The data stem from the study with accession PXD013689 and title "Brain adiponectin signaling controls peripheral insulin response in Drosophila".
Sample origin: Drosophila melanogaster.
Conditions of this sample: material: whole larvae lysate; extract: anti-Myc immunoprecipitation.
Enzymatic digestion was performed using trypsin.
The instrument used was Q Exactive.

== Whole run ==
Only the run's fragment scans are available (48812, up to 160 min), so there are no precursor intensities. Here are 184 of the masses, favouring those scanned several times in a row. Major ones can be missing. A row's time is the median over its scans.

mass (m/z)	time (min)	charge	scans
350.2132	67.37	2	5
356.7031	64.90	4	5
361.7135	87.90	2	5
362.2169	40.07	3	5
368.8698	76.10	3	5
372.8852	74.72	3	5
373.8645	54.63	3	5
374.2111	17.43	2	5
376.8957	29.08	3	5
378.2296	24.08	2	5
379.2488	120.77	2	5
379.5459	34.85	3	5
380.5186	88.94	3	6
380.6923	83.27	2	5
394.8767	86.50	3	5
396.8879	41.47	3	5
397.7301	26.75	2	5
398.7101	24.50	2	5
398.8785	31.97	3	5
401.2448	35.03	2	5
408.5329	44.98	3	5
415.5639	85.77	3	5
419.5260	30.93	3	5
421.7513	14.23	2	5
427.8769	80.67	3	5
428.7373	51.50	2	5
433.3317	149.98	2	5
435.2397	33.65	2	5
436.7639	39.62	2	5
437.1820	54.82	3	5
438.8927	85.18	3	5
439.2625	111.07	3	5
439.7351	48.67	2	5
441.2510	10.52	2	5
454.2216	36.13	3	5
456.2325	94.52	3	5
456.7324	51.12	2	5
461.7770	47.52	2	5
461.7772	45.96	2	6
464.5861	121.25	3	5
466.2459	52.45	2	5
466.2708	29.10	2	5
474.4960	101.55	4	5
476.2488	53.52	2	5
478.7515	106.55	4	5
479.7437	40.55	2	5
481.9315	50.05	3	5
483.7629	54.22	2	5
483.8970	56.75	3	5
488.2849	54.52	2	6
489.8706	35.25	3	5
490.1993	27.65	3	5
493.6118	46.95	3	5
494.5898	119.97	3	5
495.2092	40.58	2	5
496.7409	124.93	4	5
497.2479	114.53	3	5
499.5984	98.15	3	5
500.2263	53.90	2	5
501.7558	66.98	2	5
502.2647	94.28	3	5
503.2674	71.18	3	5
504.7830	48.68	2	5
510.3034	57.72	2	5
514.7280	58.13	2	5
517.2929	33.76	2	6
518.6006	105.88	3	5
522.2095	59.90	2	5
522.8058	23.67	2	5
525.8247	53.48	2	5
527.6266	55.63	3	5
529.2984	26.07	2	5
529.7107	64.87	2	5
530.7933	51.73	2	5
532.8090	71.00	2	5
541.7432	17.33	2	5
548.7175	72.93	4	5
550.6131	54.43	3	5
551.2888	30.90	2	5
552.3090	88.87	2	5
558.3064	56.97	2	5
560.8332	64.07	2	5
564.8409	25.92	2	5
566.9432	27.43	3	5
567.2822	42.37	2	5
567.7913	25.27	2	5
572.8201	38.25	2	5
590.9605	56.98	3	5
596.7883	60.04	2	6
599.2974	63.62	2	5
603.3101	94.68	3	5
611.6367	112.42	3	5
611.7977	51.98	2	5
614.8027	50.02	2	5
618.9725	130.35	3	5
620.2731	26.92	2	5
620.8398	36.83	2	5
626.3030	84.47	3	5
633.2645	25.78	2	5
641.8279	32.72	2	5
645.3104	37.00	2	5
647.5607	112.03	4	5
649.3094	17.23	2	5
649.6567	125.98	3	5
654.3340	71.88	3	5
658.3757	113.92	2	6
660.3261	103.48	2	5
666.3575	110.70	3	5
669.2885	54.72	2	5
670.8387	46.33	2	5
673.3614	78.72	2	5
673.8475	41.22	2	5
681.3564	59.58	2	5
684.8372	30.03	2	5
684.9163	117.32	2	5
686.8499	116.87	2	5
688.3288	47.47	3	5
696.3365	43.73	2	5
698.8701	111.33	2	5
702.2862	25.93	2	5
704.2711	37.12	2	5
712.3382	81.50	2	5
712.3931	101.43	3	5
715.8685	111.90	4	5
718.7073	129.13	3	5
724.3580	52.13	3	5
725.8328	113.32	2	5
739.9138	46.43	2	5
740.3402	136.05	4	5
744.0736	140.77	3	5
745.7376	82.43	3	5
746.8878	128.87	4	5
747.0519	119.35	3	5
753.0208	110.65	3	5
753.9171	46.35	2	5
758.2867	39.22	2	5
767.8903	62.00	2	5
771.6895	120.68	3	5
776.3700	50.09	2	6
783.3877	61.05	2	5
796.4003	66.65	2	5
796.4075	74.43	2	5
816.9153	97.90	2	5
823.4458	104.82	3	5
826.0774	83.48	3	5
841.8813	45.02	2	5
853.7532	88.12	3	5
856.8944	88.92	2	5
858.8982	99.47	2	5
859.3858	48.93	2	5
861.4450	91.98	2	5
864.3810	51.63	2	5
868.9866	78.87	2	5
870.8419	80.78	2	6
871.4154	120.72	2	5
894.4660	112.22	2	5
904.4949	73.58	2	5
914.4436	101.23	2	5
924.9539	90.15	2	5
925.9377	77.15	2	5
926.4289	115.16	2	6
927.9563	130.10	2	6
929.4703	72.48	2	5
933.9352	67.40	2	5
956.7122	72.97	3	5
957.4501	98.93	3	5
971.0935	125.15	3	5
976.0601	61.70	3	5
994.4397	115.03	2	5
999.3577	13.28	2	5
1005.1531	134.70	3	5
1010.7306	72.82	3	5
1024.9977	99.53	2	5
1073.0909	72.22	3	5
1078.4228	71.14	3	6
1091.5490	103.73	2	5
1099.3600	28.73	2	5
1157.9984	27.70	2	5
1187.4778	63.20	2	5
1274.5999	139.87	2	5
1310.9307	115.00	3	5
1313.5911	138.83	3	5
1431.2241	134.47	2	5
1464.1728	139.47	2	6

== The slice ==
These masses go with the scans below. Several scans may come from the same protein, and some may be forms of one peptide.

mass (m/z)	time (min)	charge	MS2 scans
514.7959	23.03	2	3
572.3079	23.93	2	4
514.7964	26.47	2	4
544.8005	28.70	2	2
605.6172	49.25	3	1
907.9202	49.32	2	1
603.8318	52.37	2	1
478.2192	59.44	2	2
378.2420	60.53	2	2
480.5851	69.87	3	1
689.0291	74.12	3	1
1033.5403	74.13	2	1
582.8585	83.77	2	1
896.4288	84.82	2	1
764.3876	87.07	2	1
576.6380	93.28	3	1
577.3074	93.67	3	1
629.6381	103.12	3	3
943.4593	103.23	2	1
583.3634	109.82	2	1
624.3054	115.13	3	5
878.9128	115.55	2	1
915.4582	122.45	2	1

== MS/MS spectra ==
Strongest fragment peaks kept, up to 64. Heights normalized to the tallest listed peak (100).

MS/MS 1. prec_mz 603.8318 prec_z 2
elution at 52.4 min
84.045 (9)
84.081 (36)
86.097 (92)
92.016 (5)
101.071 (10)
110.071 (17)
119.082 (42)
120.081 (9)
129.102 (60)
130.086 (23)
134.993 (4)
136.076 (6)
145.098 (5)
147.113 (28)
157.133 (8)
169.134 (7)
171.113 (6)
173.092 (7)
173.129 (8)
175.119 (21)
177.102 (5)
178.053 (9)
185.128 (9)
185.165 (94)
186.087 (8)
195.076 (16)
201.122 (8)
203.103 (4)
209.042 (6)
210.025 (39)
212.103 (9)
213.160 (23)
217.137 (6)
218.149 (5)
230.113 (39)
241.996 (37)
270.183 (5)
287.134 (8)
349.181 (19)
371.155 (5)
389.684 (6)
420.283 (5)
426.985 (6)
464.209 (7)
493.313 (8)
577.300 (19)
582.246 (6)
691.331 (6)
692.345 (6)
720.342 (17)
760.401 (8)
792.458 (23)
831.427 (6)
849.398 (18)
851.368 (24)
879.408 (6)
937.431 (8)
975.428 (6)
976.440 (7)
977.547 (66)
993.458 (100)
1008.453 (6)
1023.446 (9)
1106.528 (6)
Possible identities: {"TQGQALDKFAK": "medium"}
Source protein: Malate dehydrogenase (Mdh1, Q8MQS7), if the peptide is right
Identified fragments:
ion	m/z
imm Q-NH3	84.045
imm K-NH3	84.081
imm L/I	86.097
imm Q	101.071
imm F	120.081
y1-H2O	129.102
y1-NH3	130.086
y1	147.113
y2-NH3	201.122
b2-H2O	212.103
y2	218.149
b2	230.113
b3	287.134
y4	493.313
y7	792.458
y9	977.547
Likely interfering peptide: VIGSGTNLDSSR, 2+, precursor 603.31. Ions: y1 175.119, b2 213.160, b3 270.183, y3 349.181, y4 464.209, y6 691.331, y10 993.458

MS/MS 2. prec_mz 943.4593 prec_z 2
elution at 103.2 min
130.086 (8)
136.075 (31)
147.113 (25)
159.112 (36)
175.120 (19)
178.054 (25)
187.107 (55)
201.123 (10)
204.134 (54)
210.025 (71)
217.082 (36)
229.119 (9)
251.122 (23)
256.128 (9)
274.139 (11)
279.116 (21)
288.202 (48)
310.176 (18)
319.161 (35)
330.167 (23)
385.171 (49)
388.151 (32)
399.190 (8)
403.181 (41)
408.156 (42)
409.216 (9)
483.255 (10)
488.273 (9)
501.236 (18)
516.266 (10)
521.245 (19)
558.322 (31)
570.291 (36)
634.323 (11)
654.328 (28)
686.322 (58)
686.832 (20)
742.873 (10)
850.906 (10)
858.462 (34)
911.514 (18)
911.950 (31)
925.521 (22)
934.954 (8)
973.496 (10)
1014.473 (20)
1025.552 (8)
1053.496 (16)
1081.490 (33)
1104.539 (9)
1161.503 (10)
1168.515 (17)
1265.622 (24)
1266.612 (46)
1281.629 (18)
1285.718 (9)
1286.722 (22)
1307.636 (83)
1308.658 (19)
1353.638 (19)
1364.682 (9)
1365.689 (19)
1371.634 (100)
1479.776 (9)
Possible identities: {"MFEIVYEDPETQQKK picked at isotope +1": "medium"}
Source protein: Bifunctional glutamate/proline--tRNA ligase (GluProRS, P28668), if the peptide is right
Identified fragments:
ion	m/z
y1-NH3	130.086
imm Y	136.075
y1	147.113
a2	251.122
b2	279.116
b3	408.156
b4	521.245
y7	858.462
y8	973.496
y10	1265.622
y11	1364.682
y11 M+1	1365.689

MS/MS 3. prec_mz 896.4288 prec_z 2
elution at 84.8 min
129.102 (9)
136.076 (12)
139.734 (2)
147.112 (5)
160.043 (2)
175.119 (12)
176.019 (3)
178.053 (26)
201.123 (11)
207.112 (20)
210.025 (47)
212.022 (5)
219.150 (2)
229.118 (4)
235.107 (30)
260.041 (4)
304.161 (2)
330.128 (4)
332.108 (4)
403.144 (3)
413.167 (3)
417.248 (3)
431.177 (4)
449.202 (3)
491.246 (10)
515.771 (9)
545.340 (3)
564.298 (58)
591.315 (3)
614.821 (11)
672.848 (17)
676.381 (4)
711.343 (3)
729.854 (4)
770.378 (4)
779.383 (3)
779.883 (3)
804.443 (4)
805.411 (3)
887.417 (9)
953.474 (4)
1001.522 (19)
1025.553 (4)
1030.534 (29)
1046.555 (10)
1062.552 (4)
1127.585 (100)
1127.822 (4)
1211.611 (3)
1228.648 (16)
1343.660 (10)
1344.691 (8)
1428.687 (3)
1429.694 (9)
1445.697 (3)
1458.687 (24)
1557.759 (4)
Possible identities: {"AYVDDTPPEQMKLER": "high"}
Source protein: Bifunctional glutamate/proline--tRNA ligase (GluProRS, P28668)
Identified fragments:
ion	m/z
imm Y	136.076
y1	175.119
a2	207.112
b2	235.107
y2	304.161
int(VDD)	330.128
int(DDT)	332.108
y3	417.248
int(VDDT)	431.177
b4	449.202
y8^2	515.771
y4	545.340
y9^2	564.298
y10^2	614.821
y5	676.381
y12^2	729.854
y13-H2O^2	770.378
y13^2	779.383
y13^2 M+1	779.883
y6	804.443
y8	1030.534
y9	1127.585
y10-NH3	1211.611
y11	1343.660
y12	1458.687
y13	1557.759

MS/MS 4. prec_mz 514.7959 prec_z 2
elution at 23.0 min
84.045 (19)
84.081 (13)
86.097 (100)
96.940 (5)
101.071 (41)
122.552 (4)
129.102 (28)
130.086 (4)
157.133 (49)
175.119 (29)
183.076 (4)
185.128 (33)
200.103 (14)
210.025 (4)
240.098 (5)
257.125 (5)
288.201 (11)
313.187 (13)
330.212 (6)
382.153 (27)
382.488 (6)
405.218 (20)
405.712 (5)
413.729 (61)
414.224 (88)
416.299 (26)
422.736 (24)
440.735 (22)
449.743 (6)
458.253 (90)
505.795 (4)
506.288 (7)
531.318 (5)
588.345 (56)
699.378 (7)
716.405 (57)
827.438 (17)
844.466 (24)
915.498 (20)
Possible identities: {"IAQQGDKIR": "high"}
Source protein: Bifunctional glutamate/proline--tRNA ligase (GluProRS, P28668)
Identified fragments:
ion	m/z
imm Q-NH3	84.045
imm K-NH3	84.081
imm L/I	86.097
imm Q	101.071
a2	157.133
y1	175.119
b2	185.128
int(AQ)	200.103
int(QQ)	257.125
y2	288.201
b3	313.187
y7-H2O^2	413.729
y7-NH3^2	414.224
y3	416.299
y7^2	422.736
y8-NH3^2	449.743
y8^2	458.253
p-H2O^2	505.795
p-NH3^2	506.288
y4	531.318
y5	588.345
y6-NH3	699.378
y6	716.405
y7-NH3	827.438
y7	844.466
y8	915.498

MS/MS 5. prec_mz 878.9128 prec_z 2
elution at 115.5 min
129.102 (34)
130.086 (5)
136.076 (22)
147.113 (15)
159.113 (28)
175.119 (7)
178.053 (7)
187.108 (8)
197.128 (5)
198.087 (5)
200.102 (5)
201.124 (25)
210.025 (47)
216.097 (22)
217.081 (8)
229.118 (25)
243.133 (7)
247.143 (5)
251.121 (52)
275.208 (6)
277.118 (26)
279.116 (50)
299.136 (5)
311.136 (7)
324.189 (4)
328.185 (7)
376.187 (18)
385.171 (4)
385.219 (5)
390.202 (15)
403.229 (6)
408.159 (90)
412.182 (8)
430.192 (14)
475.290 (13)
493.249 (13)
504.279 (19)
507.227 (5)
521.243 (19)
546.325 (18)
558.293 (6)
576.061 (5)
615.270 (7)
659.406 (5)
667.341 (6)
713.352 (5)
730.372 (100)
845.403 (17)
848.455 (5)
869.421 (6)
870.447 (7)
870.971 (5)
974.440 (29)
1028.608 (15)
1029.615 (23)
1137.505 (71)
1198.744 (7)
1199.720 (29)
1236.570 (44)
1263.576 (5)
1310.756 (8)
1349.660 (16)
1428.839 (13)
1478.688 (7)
Possible identities: {"MFEIVYEDPETQQK": "high"}
Source protein: Bifunctional glutamate/proline--tRNA ligase (GluProRS, P28668)
Identified fragments:
ion	m/z
y1-H2O	129.102
y1-NH3	130.086
imm Y	136.076
y1	147.113
int(EI)	243.133
a2	251.121
int(FE)	277.118
b2	279.116
y3-H2O	385.219
int(FEI)	390.202
y3	403.229
b3	408.159
a4	493.249
y4	504.279
b4	521.243
y6-NH3	713.352
y6	730.372
y7	845.403
y8	974.440
y9	1137.505
y10	1236.570
y11	1349.660
y12	1478.688

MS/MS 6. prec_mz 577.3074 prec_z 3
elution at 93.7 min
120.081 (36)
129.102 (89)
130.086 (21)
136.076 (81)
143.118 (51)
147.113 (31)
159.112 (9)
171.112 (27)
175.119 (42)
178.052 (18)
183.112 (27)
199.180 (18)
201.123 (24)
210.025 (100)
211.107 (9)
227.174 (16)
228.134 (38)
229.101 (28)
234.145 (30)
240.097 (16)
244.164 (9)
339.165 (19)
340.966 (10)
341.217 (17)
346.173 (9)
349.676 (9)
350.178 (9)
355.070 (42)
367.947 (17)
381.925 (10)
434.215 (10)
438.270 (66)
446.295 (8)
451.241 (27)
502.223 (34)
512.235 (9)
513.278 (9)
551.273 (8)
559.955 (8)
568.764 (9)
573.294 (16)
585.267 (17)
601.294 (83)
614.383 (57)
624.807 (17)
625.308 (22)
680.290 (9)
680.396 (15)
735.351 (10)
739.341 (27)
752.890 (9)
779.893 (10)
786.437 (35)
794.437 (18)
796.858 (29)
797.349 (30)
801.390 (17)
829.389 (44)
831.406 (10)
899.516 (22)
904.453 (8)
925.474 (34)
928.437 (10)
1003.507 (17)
Possible identities: {"TRDEVPMLGDPELKK picked at isotope +2": "high"}
Source protein: Bifunctional glutamate/proline--tRNA ligase (GluProRS, P28668)
Identified fragments:
ion	m/z
y1-H2O	129.102
y1-NH3	130.086
y1	147.113
b6^2	349.676
b6^2 M+1	350.178
b4	502.223
a5	573.294
b5	601.294
y5	614.383
y7	786.437
a7	801.390
b7	829.389
y8	899.516

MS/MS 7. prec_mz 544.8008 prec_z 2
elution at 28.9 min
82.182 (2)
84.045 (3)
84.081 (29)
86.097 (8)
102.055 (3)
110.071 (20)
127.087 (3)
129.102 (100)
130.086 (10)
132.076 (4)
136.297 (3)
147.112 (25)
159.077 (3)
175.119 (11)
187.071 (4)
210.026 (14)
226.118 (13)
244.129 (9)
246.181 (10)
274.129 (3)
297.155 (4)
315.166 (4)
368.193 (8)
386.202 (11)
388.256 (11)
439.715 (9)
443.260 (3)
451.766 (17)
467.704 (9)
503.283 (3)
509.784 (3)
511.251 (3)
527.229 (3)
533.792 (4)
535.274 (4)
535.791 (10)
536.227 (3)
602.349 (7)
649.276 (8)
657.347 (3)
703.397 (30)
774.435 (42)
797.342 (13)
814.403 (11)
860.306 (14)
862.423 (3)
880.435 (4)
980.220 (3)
Possible identities: {"ADKATVDAAVK": "high"}
Source protein: Bifunctional glutamate/proline--tRNA ligase (GluProRS, P28668)
Identified fragments:
ion	m/z
imm K-NH3	84.081
y1-H2O	129.102
y1-NH3	130.086
y1	147.112
a2	159.077
b2	187.071
b5^2	244.129
y2	246.181
b3-H2O	297.155
b3	315.166
b4-H2O	368.193
b4	386.202
y4	388.256
y9-NH3^2	443.260
y9^2	451.766
y5	503.283
p-H2O^2	535.791
y6	602.349
y7	703.397
y8	774.435

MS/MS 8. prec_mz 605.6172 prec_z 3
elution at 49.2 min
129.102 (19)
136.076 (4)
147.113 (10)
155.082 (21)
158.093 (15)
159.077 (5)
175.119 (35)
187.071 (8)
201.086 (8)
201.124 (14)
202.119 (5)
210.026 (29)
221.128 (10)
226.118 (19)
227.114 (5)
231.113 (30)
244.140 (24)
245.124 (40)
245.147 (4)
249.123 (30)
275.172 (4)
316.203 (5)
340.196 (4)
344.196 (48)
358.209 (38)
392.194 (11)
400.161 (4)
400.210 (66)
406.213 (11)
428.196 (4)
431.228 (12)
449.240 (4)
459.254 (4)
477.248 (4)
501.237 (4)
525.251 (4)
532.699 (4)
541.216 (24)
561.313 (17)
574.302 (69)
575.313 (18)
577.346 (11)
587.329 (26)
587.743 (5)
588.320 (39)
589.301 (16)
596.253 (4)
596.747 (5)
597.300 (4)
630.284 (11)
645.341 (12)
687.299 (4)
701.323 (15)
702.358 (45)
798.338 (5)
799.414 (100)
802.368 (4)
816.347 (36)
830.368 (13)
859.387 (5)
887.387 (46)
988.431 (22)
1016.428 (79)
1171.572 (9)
Possible identities: {"ADSARGEEAEPGAPAMGAK": "high"}
Source protein: Bifunctional glutamate/proline--tRNA ligase (GluProRS, P28668)
Identified fragments:
ion	m/z
y1-H2O	129.102
y1	147.113
int(PG)	155.082
a2	159.077
b2	187.071
int(EA)	201.086
y2-NH3	201.124
int(PGA)	226.118
y3	275.172
b8-NH3^2	400.161
y9^2	400.210
y4	406.213
int(PAMGA)	428.196
y5	477.248
b5	501.237
int(PGAPAM)	525.251
y6	574.302
y7	645.341
b7	687.299
y8	702.358
b8-H2O	798.338
y9	799.414
b8	816.347
a9	859.387
b9	887.387
a10	988.431
b10	1016.428

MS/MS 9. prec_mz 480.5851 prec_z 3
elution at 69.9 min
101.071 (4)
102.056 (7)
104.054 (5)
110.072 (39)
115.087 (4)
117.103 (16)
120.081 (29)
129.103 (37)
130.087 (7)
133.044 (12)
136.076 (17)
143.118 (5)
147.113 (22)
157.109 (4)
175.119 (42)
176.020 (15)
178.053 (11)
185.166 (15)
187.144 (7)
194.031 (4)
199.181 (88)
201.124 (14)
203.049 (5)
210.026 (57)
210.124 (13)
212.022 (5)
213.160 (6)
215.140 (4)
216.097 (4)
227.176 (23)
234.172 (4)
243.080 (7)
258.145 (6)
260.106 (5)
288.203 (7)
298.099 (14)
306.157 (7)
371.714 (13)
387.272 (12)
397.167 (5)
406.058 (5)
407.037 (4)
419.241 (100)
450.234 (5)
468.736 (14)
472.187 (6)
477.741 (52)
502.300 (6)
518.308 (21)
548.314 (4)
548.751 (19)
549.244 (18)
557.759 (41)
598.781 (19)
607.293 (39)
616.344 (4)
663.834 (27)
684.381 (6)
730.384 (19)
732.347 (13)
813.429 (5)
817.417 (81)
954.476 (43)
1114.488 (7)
Possible identities: {"LLVC[Carbamidomethyl]HSNNDVLR": "high"}
Source protein: Bifunctional glutamate/proline--tRNA ligase (GluProRS, P28668)
Identified fragments:
ion	m/z
imm H	110.072
imm C(cam)	133.044
y1-H2O	157.109
y1	175.119
int(LV-CO)	185.166
a2	199.181
int(LV)	213.160
b2	227.176
int(VC[Carbamidomethyl])	260.106
y2	288.203
int(C[Carbamidomethyl]H)	298.099
y3	387.272
int(VC[Carbamidomethyl]H)	397.167
y8-H2O^2	468.736
y8^2	477.741
y4	502.300
y9-H2O^2	548.751
y9-NH3^2	549.244
y9^2	557.759
y10-NH3^2	598.781
y10^2	607.293
y5	616.344
y11^2	663.834
y6	730.384
y7	817.417
y8	954.476

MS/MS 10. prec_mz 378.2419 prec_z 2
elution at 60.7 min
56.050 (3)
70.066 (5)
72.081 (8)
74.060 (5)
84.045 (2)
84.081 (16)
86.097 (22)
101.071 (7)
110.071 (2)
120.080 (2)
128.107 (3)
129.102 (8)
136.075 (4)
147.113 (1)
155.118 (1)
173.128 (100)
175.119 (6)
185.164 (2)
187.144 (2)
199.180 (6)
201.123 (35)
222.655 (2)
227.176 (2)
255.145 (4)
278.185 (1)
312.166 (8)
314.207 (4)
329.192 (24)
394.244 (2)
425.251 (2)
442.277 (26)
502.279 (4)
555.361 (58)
Possible identities: {"TVLLGPR": "high"}
Source protein: Bifunctional glutamate/proline--tRNA ligase (GluProRS, P28668)
Identified fragments:
ion	m/z
imm P	70.066
imm V	72.081
a1	74.060
imm L/I	86.097
a2	173.128
y1	175.119
int(LL-CO)	199.180
b2	201.123
int(LL)	227.176
y2-NH3	255.145
y5^2	278.185
y3-NH3	312.166
b3	314.207
y3	329.192
y4-NH3	425.251
y4	442.277
y5	555.361

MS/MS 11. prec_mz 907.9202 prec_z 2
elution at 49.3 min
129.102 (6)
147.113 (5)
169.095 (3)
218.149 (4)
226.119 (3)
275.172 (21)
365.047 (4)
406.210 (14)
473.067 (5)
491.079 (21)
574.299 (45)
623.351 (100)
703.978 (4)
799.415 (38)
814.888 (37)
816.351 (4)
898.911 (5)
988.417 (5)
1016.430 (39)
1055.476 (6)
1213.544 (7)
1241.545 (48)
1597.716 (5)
The same neutral mass as scan 8, at another charge and at about the same time. Recurring here: scan 8's b8, b10, y1, y3, y4, y6 and y9.
Possible identities: {"ADSARGEEAEPGAPAMGAK": "fairly high"}
Source protein: Bifunctional glutamate/proline--tRNA ligase (GluProRS, P28668)
Identified fragments:
ion	m/z
y1-H2O	129.102
y1	147.113
int(AP)	169.095
y2	218.149
int(PGA)	226.119
y3	275.172
y4	406.210
y6	574.299
y9	799.415
y17^2	814.888
b8	816.351
p-H2O^2	898.911
b10	1016.430
a13	1213.544
b13	1241.545
b17	1597.716

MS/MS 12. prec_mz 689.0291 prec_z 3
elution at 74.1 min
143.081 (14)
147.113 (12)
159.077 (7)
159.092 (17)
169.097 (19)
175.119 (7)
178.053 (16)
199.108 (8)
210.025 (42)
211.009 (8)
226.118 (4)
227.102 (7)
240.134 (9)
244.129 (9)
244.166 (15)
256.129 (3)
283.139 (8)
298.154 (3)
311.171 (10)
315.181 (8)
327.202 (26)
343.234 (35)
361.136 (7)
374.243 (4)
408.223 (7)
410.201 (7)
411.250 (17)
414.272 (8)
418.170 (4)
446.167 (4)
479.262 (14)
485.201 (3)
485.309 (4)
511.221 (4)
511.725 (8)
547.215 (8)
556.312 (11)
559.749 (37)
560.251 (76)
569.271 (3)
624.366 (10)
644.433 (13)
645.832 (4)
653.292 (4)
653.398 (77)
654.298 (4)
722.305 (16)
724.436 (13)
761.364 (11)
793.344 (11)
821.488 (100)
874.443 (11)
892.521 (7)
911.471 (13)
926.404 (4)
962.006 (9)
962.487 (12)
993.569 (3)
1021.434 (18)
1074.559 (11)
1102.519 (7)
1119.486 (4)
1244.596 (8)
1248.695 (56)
Possible identities: {"AATGSDWKPGTTAPAPAAAPVK": "high"}
Source protein: Bifunctional glutamate/proline--tRNA ligase (GluProRS, P28668)
Identified fragments:
ion	m/z
b2	143.081
y1	147.113
int(TG)	159.077
imm W	159.092
int(AP)	169.097
b3-H2O	226.118
int(APA)	240.134
b3	244.129
int(PGT)	256.129
b4-H2O	283.139
int(APAA)	311.171
int(WK)	315.181
y7^2	327.202
y3	343.234
int(TGSD)	361.136
int(PAPAA)	408.223
y9^2	411.250
y4	414.272
int(GSDW)	446.167
int(PAPAAA)	479.262
b6-H2O	485.201
y5	485.309
y7	653.398
y8	724.436
y9	821.488
y18-NH3^2	874.443
y10	892.521
y19^2	911.471
y20^2	962.006
y11	993.569
b13	1244.596
y14	1248.695

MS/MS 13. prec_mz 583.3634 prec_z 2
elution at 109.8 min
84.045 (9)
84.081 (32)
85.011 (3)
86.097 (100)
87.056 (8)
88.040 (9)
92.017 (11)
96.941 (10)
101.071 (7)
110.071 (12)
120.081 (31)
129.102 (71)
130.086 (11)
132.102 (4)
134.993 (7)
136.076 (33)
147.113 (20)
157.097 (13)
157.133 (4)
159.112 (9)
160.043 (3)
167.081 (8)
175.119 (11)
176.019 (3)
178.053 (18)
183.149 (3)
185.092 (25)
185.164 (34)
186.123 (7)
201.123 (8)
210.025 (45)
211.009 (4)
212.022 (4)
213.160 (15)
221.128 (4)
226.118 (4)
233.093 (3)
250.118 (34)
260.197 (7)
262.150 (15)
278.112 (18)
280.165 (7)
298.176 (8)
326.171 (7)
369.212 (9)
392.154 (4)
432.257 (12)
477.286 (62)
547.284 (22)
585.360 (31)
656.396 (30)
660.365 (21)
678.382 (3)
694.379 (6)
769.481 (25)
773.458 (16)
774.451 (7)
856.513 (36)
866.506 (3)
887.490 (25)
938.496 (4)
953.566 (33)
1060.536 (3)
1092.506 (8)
Possible identities: {"VLPSIAPEVLK": "high"}
Source protein: Prohibitin 1 (Phb1, P24156)
Identified fragments:
ion	m/z
imm E-H2O	84.045
imm K-NH3	84.081
imm L/I	86.097
y1-H2O	129.102
y1-NH3	130.086
y1	147.113
a2	185.164
b2	213.160
y2	260.197
int(LPS-H2O)	280.165
int(LPS)	298.176
int(PEV)	326.171
int(PSIA)	369.212
y9^2	477.286
y5	585.360
y6	656.396
y7	769.481
y8	856.513
y9	953.566

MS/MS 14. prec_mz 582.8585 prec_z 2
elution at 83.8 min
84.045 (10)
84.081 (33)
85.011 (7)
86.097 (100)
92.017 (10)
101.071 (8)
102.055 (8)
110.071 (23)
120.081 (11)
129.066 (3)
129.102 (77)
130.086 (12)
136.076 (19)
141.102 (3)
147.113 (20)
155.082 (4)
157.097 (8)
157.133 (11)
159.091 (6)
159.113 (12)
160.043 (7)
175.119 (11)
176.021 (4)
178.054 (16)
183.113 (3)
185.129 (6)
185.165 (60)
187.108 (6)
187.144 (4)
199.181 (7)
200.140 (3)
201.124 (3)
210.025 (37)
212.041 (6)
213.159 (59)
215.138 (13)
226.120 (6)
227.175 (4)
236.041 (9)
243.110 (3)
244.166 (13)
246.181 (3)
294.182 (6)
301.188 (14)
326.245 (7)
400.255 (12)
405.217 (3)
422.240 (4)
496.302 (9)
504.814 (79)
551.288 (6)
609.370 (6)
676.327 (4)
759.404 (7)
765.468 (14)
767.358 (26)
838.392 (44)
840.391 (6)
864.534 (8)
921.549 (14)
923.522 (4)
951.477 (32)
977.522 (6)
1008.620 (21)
Possible identities: {"GVPLRLEVGPK": "high"}
Source protein: Bifunctional glutamate/proline--tRNA ligase (GluProRS, P28668)
Identified fragments:
ion	m/z
imm E-H2O	84.045
imm K-NH3	84.081
imm L/I	86.097
imm E	102.055
a2	129.102
y1-NH3	130.086
y1	147.113
int(GP)	155.082
b2	157.097
y2	244.166
y3	301.188
y4	400.255
y9-NH3^2	496.302
y9^2	504.814
int(PLRLE)	609.370
b7	765.468
b8	864.534
b9	921.549
y9	1008.620
Likely interfering peptide: VLIASEEQFK, 2+, precursor 582.32. Ions: b2 213.159, y2 294.182, b3 326.245, y3 422.240, y6 767.358, y7 838.392, y8 951.477

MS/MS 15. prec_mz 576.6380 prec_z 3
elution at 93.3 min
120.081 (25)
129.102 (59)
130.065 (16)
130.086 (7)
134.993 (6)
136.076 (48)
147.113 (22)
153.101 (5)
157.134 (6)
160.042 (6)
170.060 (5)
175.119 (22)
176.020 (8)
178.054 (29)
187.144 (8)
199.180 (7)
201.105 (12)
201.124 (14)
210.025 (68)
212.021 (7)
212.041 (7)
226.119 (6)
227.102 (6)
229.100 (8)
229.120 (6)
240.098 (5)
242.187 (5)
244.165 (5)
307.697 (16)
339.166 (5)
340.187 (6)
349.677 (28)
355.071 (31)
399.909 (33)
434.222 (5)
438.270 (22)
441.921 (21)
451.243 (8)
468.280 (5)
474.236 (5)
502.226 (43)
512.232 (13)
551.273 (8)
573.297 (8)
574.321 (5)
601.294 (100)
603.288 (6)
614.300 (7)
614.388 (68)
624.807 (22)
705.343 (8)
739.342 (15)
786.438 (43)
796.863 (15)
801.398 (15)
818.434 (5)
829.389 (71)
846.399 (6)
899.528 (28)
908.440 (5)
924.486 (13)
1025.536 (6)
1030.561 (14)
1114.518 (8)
Possible identities: {"TRDEVPMLGDPELKK": "high"}
Source protein: Bifunctional glutamate/proline--tRNA ligase (GluProRS, P28668)
Identified fragments:
ion	m/z
y1-H2O	129.102
y1-NH3	130.086
y1	147.113
y5^2	307.697
int(PEL)	340.187
b6^2	349.677
int(PELK)	468.280
b4	502.226
a5	573.297
b5	601.294
y5	614.388
y7	786.438
a7	801.398
b7	829.389
y8	899.528
y9	1030.561
b10	1114.518

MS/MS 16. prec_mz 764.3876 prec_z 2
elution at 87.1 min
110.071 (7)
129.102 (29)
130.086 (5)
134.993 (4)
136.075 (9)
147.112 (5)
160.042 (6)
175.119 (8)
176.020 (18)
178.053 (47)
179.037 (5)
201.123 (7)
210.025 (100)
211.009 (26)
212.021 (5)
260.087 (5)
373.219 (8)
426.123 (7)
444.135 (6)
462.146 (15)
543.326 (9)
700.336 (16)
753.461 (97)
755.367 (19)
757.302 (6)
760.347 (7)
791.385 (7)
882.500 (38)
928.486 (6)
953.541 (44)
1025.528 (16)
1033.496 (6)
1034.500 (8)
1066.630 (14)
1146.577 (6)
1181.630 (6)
Possible identities: {"SGDSDLAEPIAVRPT": "high"}
Source protein: Bifunctional glutamate/proline--tRNA ligase (GluProRS, P28668)
Identified fragments:
ion	m/z
b3	260.087
y3	373.219
b5-H2O	444.135
b5	462.146
y5	543.326
y7	753.461
b8-H2O	757.302
y8	882.500
y9	953.541
y10	1066.630

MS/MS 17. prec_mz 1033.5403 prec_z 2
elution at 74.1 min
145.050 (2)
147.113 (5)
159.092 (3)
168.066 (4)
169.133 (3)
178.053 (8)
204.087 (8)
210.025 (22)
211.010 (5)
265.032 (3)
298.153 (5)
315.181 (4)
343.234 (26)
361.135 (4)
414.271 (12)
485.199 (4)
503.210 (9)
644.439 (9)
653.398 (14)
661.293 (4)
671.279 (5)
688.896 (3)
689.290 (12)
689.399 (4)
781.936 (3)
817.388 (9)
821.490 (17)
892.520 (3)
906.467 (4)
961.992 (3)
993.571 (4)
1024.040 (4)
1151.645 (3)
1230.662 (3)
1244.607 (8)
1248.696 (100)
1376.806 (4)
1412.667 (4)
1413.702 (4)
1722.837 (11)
Possible identities: {"AATGSDWKPGTTAPAPAAAPVK picked at isotope +1": "high"}
Source protein: Bifunctional glutamate/proline--tRNA ligase (GluProRS, P28668)
Identified fragments:
ion	m/z
y1	147.113
imm W	159.092
int(WK)	315.181
y3	343.234
int(TGSD)	361.135
y4	414.271
b6-H2O	485.199
b6	503.210
y7	653.398
a7	661.293
b7-H2O	671.279
y15^2	688.896
b7	689.290
y15^2 M+1	689.399
y16^2	781.936
b8	817.388
y9	821.490
y10	892.520
y20^2	961.992
y11	993.571
p-H2O^2	1024.040
y13	1151.645
b13	1244.607
y14	1248.696
y15	1376.806
b15	1412.667
b19	1722.837

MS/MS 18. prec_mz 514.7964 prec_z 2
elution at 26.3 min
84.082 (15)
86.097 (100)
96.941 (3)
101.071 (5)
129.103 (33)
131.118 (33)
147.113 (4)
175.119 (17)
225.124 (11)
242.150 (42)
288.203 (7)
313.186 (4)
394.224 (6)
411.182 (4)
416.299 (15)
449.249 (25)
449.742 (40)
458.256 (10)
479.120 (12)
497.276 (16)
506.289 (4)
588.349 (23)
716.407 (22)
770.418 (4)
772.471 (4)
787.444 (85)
Possible identities: {"IQAQGDKIR": "high"}
Source protein: Bifunctional glutamate/proline--tRNA ligase (GluProRS, P28668)
Identified fragments:
ion	m/z
imm K-NH3	84.082
imm L/I	86.097
imm Q	101.071
y1	175.119
b2-NH3	225.124
b2	242.150
y2	288.203
b3	313.186
y7^2	394.224
y3	416.299
y8-H2O^2	449.249
y8-NH3^2	449.742
y8^2	458.256
p-NH3^2	506.289
y5	588.349
y6	716.407
y7-NH3	770.418
y7	787.444

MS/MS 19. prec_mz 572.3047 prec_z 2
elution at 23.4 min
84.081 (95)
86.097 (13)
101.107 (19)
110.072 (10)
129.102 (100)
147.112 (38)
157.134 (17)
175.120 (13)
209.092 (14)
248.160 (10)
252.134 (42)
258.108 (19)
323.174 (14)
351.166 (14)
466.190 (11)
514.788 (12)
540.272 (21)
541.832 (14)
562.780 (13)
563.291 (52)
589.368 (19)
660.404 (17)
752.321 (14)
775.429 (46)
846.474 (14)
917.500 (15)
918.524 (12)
Possible identities: {"EPAADASGAVKK": "high"}
Source protein: Bifunctional glutamate/proline--tRNA ligase (GluProRS, P28668)
Identified fragments:
ion	m/z
imm K-NH3	84.081
imm K	101.107
y1-H2O	129.102
y1	147.112
b2-H2O	209.092
int(AAD)	258.108
b4-H2O	351.166
b5-H2O	466.190
p-H2O^2	563.291
y6	589.368
y7	660.404
b9-H2O	752.321
y8	775.429
y9	846.474
y10	917.500

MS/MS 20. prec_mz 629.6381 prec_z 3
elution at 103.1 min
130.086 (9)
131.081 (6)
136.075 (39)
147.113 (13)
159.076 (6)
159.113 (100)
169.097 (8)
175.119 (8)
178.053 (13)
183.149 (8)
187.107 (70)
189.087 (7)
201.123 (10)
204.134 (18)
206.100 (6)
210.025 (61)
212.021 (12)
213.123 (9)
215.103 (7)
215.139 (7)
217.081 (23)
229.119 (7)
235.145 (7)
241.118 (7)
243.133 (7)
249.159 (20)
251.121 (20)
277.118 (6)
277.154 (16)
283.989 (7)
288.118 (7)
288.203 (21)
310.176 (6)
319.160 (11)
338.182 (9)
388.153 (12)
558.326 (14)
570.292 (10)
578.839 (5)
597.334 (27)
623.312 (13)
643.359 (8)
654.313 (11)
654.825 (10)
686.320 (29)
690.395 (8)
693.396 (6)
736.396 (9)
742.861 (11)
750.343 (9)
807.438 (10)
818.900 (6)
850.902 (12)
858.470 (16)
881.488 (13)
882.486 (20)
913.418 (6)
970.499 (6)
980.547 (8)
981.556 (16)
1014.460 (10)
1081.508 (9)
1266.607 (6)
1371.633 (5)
Possible identities: {"MFEIVYEDPETQQKK picked at isotope +2": "very low"}
Source protein: Bifunctional glutamate/proline--tRNA ligase (GluProRS, P28668), if the peptide is right
Identified fragments:
ion	m/z
y1-NH3	130.086
imm Y	136.075
y1	147.113
a2	251.121
y7	858.470

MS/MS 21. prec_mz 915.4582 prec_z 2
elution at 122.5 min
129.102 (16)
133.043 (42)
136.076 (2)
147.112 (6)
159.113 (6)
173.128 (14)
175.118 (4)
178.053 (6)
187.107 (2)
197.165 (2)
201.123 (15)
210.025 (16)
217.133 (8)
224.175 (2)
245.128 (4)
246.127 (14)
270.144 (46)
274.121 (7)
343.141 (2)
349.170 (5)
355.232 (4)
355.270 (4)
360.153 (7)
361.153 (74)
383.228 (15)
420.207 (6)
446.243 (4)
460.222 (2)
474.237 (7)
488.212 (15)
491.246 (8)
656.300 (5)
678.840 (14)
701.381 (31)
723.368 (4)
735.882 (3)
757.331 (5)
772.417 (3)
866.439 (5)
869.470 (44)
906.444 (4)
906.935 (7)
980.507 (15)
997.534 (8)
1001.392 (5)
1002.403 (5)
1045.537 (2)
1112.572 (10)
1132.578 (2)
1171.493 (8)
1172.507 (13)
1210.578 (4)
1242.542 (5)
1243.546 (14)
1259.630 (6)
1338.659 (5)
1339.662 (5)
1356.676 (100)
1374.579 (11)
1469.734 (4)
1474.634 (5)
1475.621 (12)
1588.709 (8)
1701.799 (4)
Possible identities: {"SLC[Carbamidomethyl]IPFDQPAPIAASDK": "high"}
Source protein: Bifunctional glutamate/proline--tRNA ligase (GluProRS, P28668)
Identified fragments:
ion	m/z
y1-H2O	129.102
imm C(cam)	133.043
y1	147.112
a2	173.128
b2	201.123
int(PF-CO)	217.133
int(PF)	245.128
int(LC[Carbamidomethyl]-CO)	246.127
int(LC[Carbamidomethyl])	274.121
b3-H2O	343.141
y3	349.170
int(PFD)	360.153
b3	361.153
y4	420.207
a4	446.243
b4	474.237
int(PFDQ)	488.212
y5	491.246
int(PFDQPA)	656.300
y13^2	678.840
y7	701.381
y8	772.417
y9	869.470
p-H2O^2	906.444
p-NH3^2	906.935
y10-NH3	980.507
y10	997.534
y12	1259.630
y13-H2O	1338.659
b12	1339.662
y13	1356.676

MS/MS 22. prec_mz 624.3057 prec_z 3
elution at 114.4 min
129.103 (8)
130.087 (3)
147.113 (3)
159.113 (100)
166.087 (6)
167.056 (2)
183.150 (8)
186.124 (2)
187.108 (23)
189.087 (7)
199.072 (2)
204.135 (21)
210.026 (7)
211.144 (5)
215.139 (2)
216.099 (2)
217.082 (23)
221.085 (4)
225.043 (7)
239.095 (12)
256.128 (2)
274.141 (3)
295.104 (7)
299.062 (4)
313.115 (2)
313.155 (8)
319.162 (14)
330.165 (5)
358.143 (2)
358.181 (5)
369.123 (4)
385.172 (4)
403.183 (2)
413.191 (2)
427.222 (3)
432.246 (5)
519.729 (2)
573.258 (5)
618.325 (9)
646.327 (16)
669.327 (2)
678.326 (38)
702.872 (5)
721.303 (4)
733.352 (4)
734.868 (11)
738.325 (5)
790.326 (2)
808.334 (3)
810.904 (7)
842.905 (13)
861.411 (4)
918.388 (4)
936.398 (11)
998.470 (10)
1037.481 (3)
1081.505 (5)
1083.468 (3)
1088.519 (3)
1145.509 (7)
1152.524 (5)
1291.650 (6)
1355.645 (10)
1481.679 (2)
Possible identities: unknown

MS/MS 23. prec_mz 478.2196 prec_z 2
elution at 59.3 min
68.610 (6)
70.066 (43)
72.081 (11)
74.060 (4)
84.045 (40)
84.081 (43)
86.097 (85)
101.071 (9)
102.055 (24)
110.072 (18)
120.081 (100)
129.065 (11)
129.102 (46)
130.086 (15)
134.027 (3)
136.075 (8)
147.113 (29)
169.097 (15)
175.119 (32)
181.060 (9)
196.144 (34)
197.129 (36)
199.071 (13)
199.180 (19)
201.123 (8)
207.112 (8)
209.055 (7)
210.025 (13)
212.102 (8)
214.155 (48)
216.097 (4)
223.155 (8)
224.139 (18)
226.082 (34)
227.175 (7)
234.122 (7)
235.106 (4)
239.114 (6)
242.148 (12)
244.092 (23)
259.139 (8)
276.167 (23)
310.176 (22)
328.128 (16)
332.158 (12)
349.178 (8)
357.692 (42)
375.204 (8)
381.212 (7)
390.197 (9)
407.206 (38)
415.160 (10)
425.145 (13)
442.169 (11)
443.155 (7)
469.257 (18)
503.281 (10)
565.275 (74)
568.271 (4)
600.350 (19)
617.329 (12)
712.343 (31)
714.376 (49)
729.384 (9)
Possible identities: {"ENFSAMTR": "high"}
Source protein: Malate dehydrogenase (Mdh1, Q8MQS7)
Identified fragments:
ion	m/z
imm T	74.060
imm E-H2O	84.045
a1	102.055
imm F	120.081
y1	175.119
a2	216.097
b2-H2O	226.082
b2	244.092
y2-NH3	259.139
y2	276.167
y3	407.206
y5	565.275
y6	712.343

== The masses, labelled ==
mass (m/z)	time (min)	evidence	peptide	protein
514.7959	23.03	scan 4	IAQQGDKIR	GluProRS
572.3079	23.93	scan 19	EPAADASGAVKK	GluProRS
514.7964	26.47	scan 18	IQAQGDKIR	GluProRS
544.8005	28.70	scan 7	ADKATVDAAVK	GluProRS
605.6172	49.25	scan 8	ADSARGEEAEPGAPAMGAK	GluProRS
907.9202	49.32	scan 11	ADSARGEEAEPGAPAMGAK	GluProRS
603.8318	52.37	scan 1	TQGQALDKFAK (uncertain)	Mdh1, if the peptide is right
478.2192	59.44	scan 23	ENFSAMTR	Mdh1
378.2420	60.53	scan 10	TVLLGPR	GluProRS
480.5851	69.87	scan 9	LLVC[Carbamidomethyl]HSNNDVLR	GluProRS
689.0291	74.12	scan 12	AATGSDWKPGTTAPAPAAAPVK	GluProRS
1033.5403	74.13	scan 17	AATGSDWKPGTTAPAPAAAPVK picked at isotope +1	GluProRS
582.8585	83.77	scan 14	GVPLRLEVGPK	GluProRS
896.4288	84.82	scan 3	AYVDDTPPEQMKLER	GluProRS
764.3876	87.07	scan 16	SGDSDLAEPIAVRPT	GluProRS
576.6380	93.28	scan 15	TRDEVPMLGDPELKK	GluProRS
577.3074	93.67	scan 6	TRDEVPMLGDPELKK picked at isotope +2	GluProRS
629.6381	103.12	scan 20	MFEIVYEDPETQQKK picked at isotope +2 (only a guess)	GluProRS, if the peptide is right
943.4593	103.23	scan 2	MFEIVYEDPETQQKK picked at isotope +1 (uncertain)	GluProRS, if the peptide is right
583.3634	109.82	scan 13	VLPSIAPEVLK	Phb1
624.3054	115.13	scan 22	unknown	-
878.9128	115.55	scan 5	MFEIVYEDPETQQK	GluProRS
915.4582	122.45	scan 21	SLC[Carbamidomethyl]IPFDQPAPIAASDK	GluProRS

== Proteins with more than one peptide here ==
- Scans 3, 4, 5, 6, 7, 8, 9, 10, 11, 12, 14, 15, 16, 17, 18, 19 and 21: 14 peptides of Bifunctional glutamate/proline--tRNA ligase (GluProRS, P28668). These scans cover residues 47-58, 295-309, 549-555, 656-670, 913-923, 934-955, 977-985, 1052-1060, 1200-1211, 1308-1322, 1452-1465, 1562-1572 and 1659-1694 of its 1714 residues. Scans 2 and 20 may belong here too.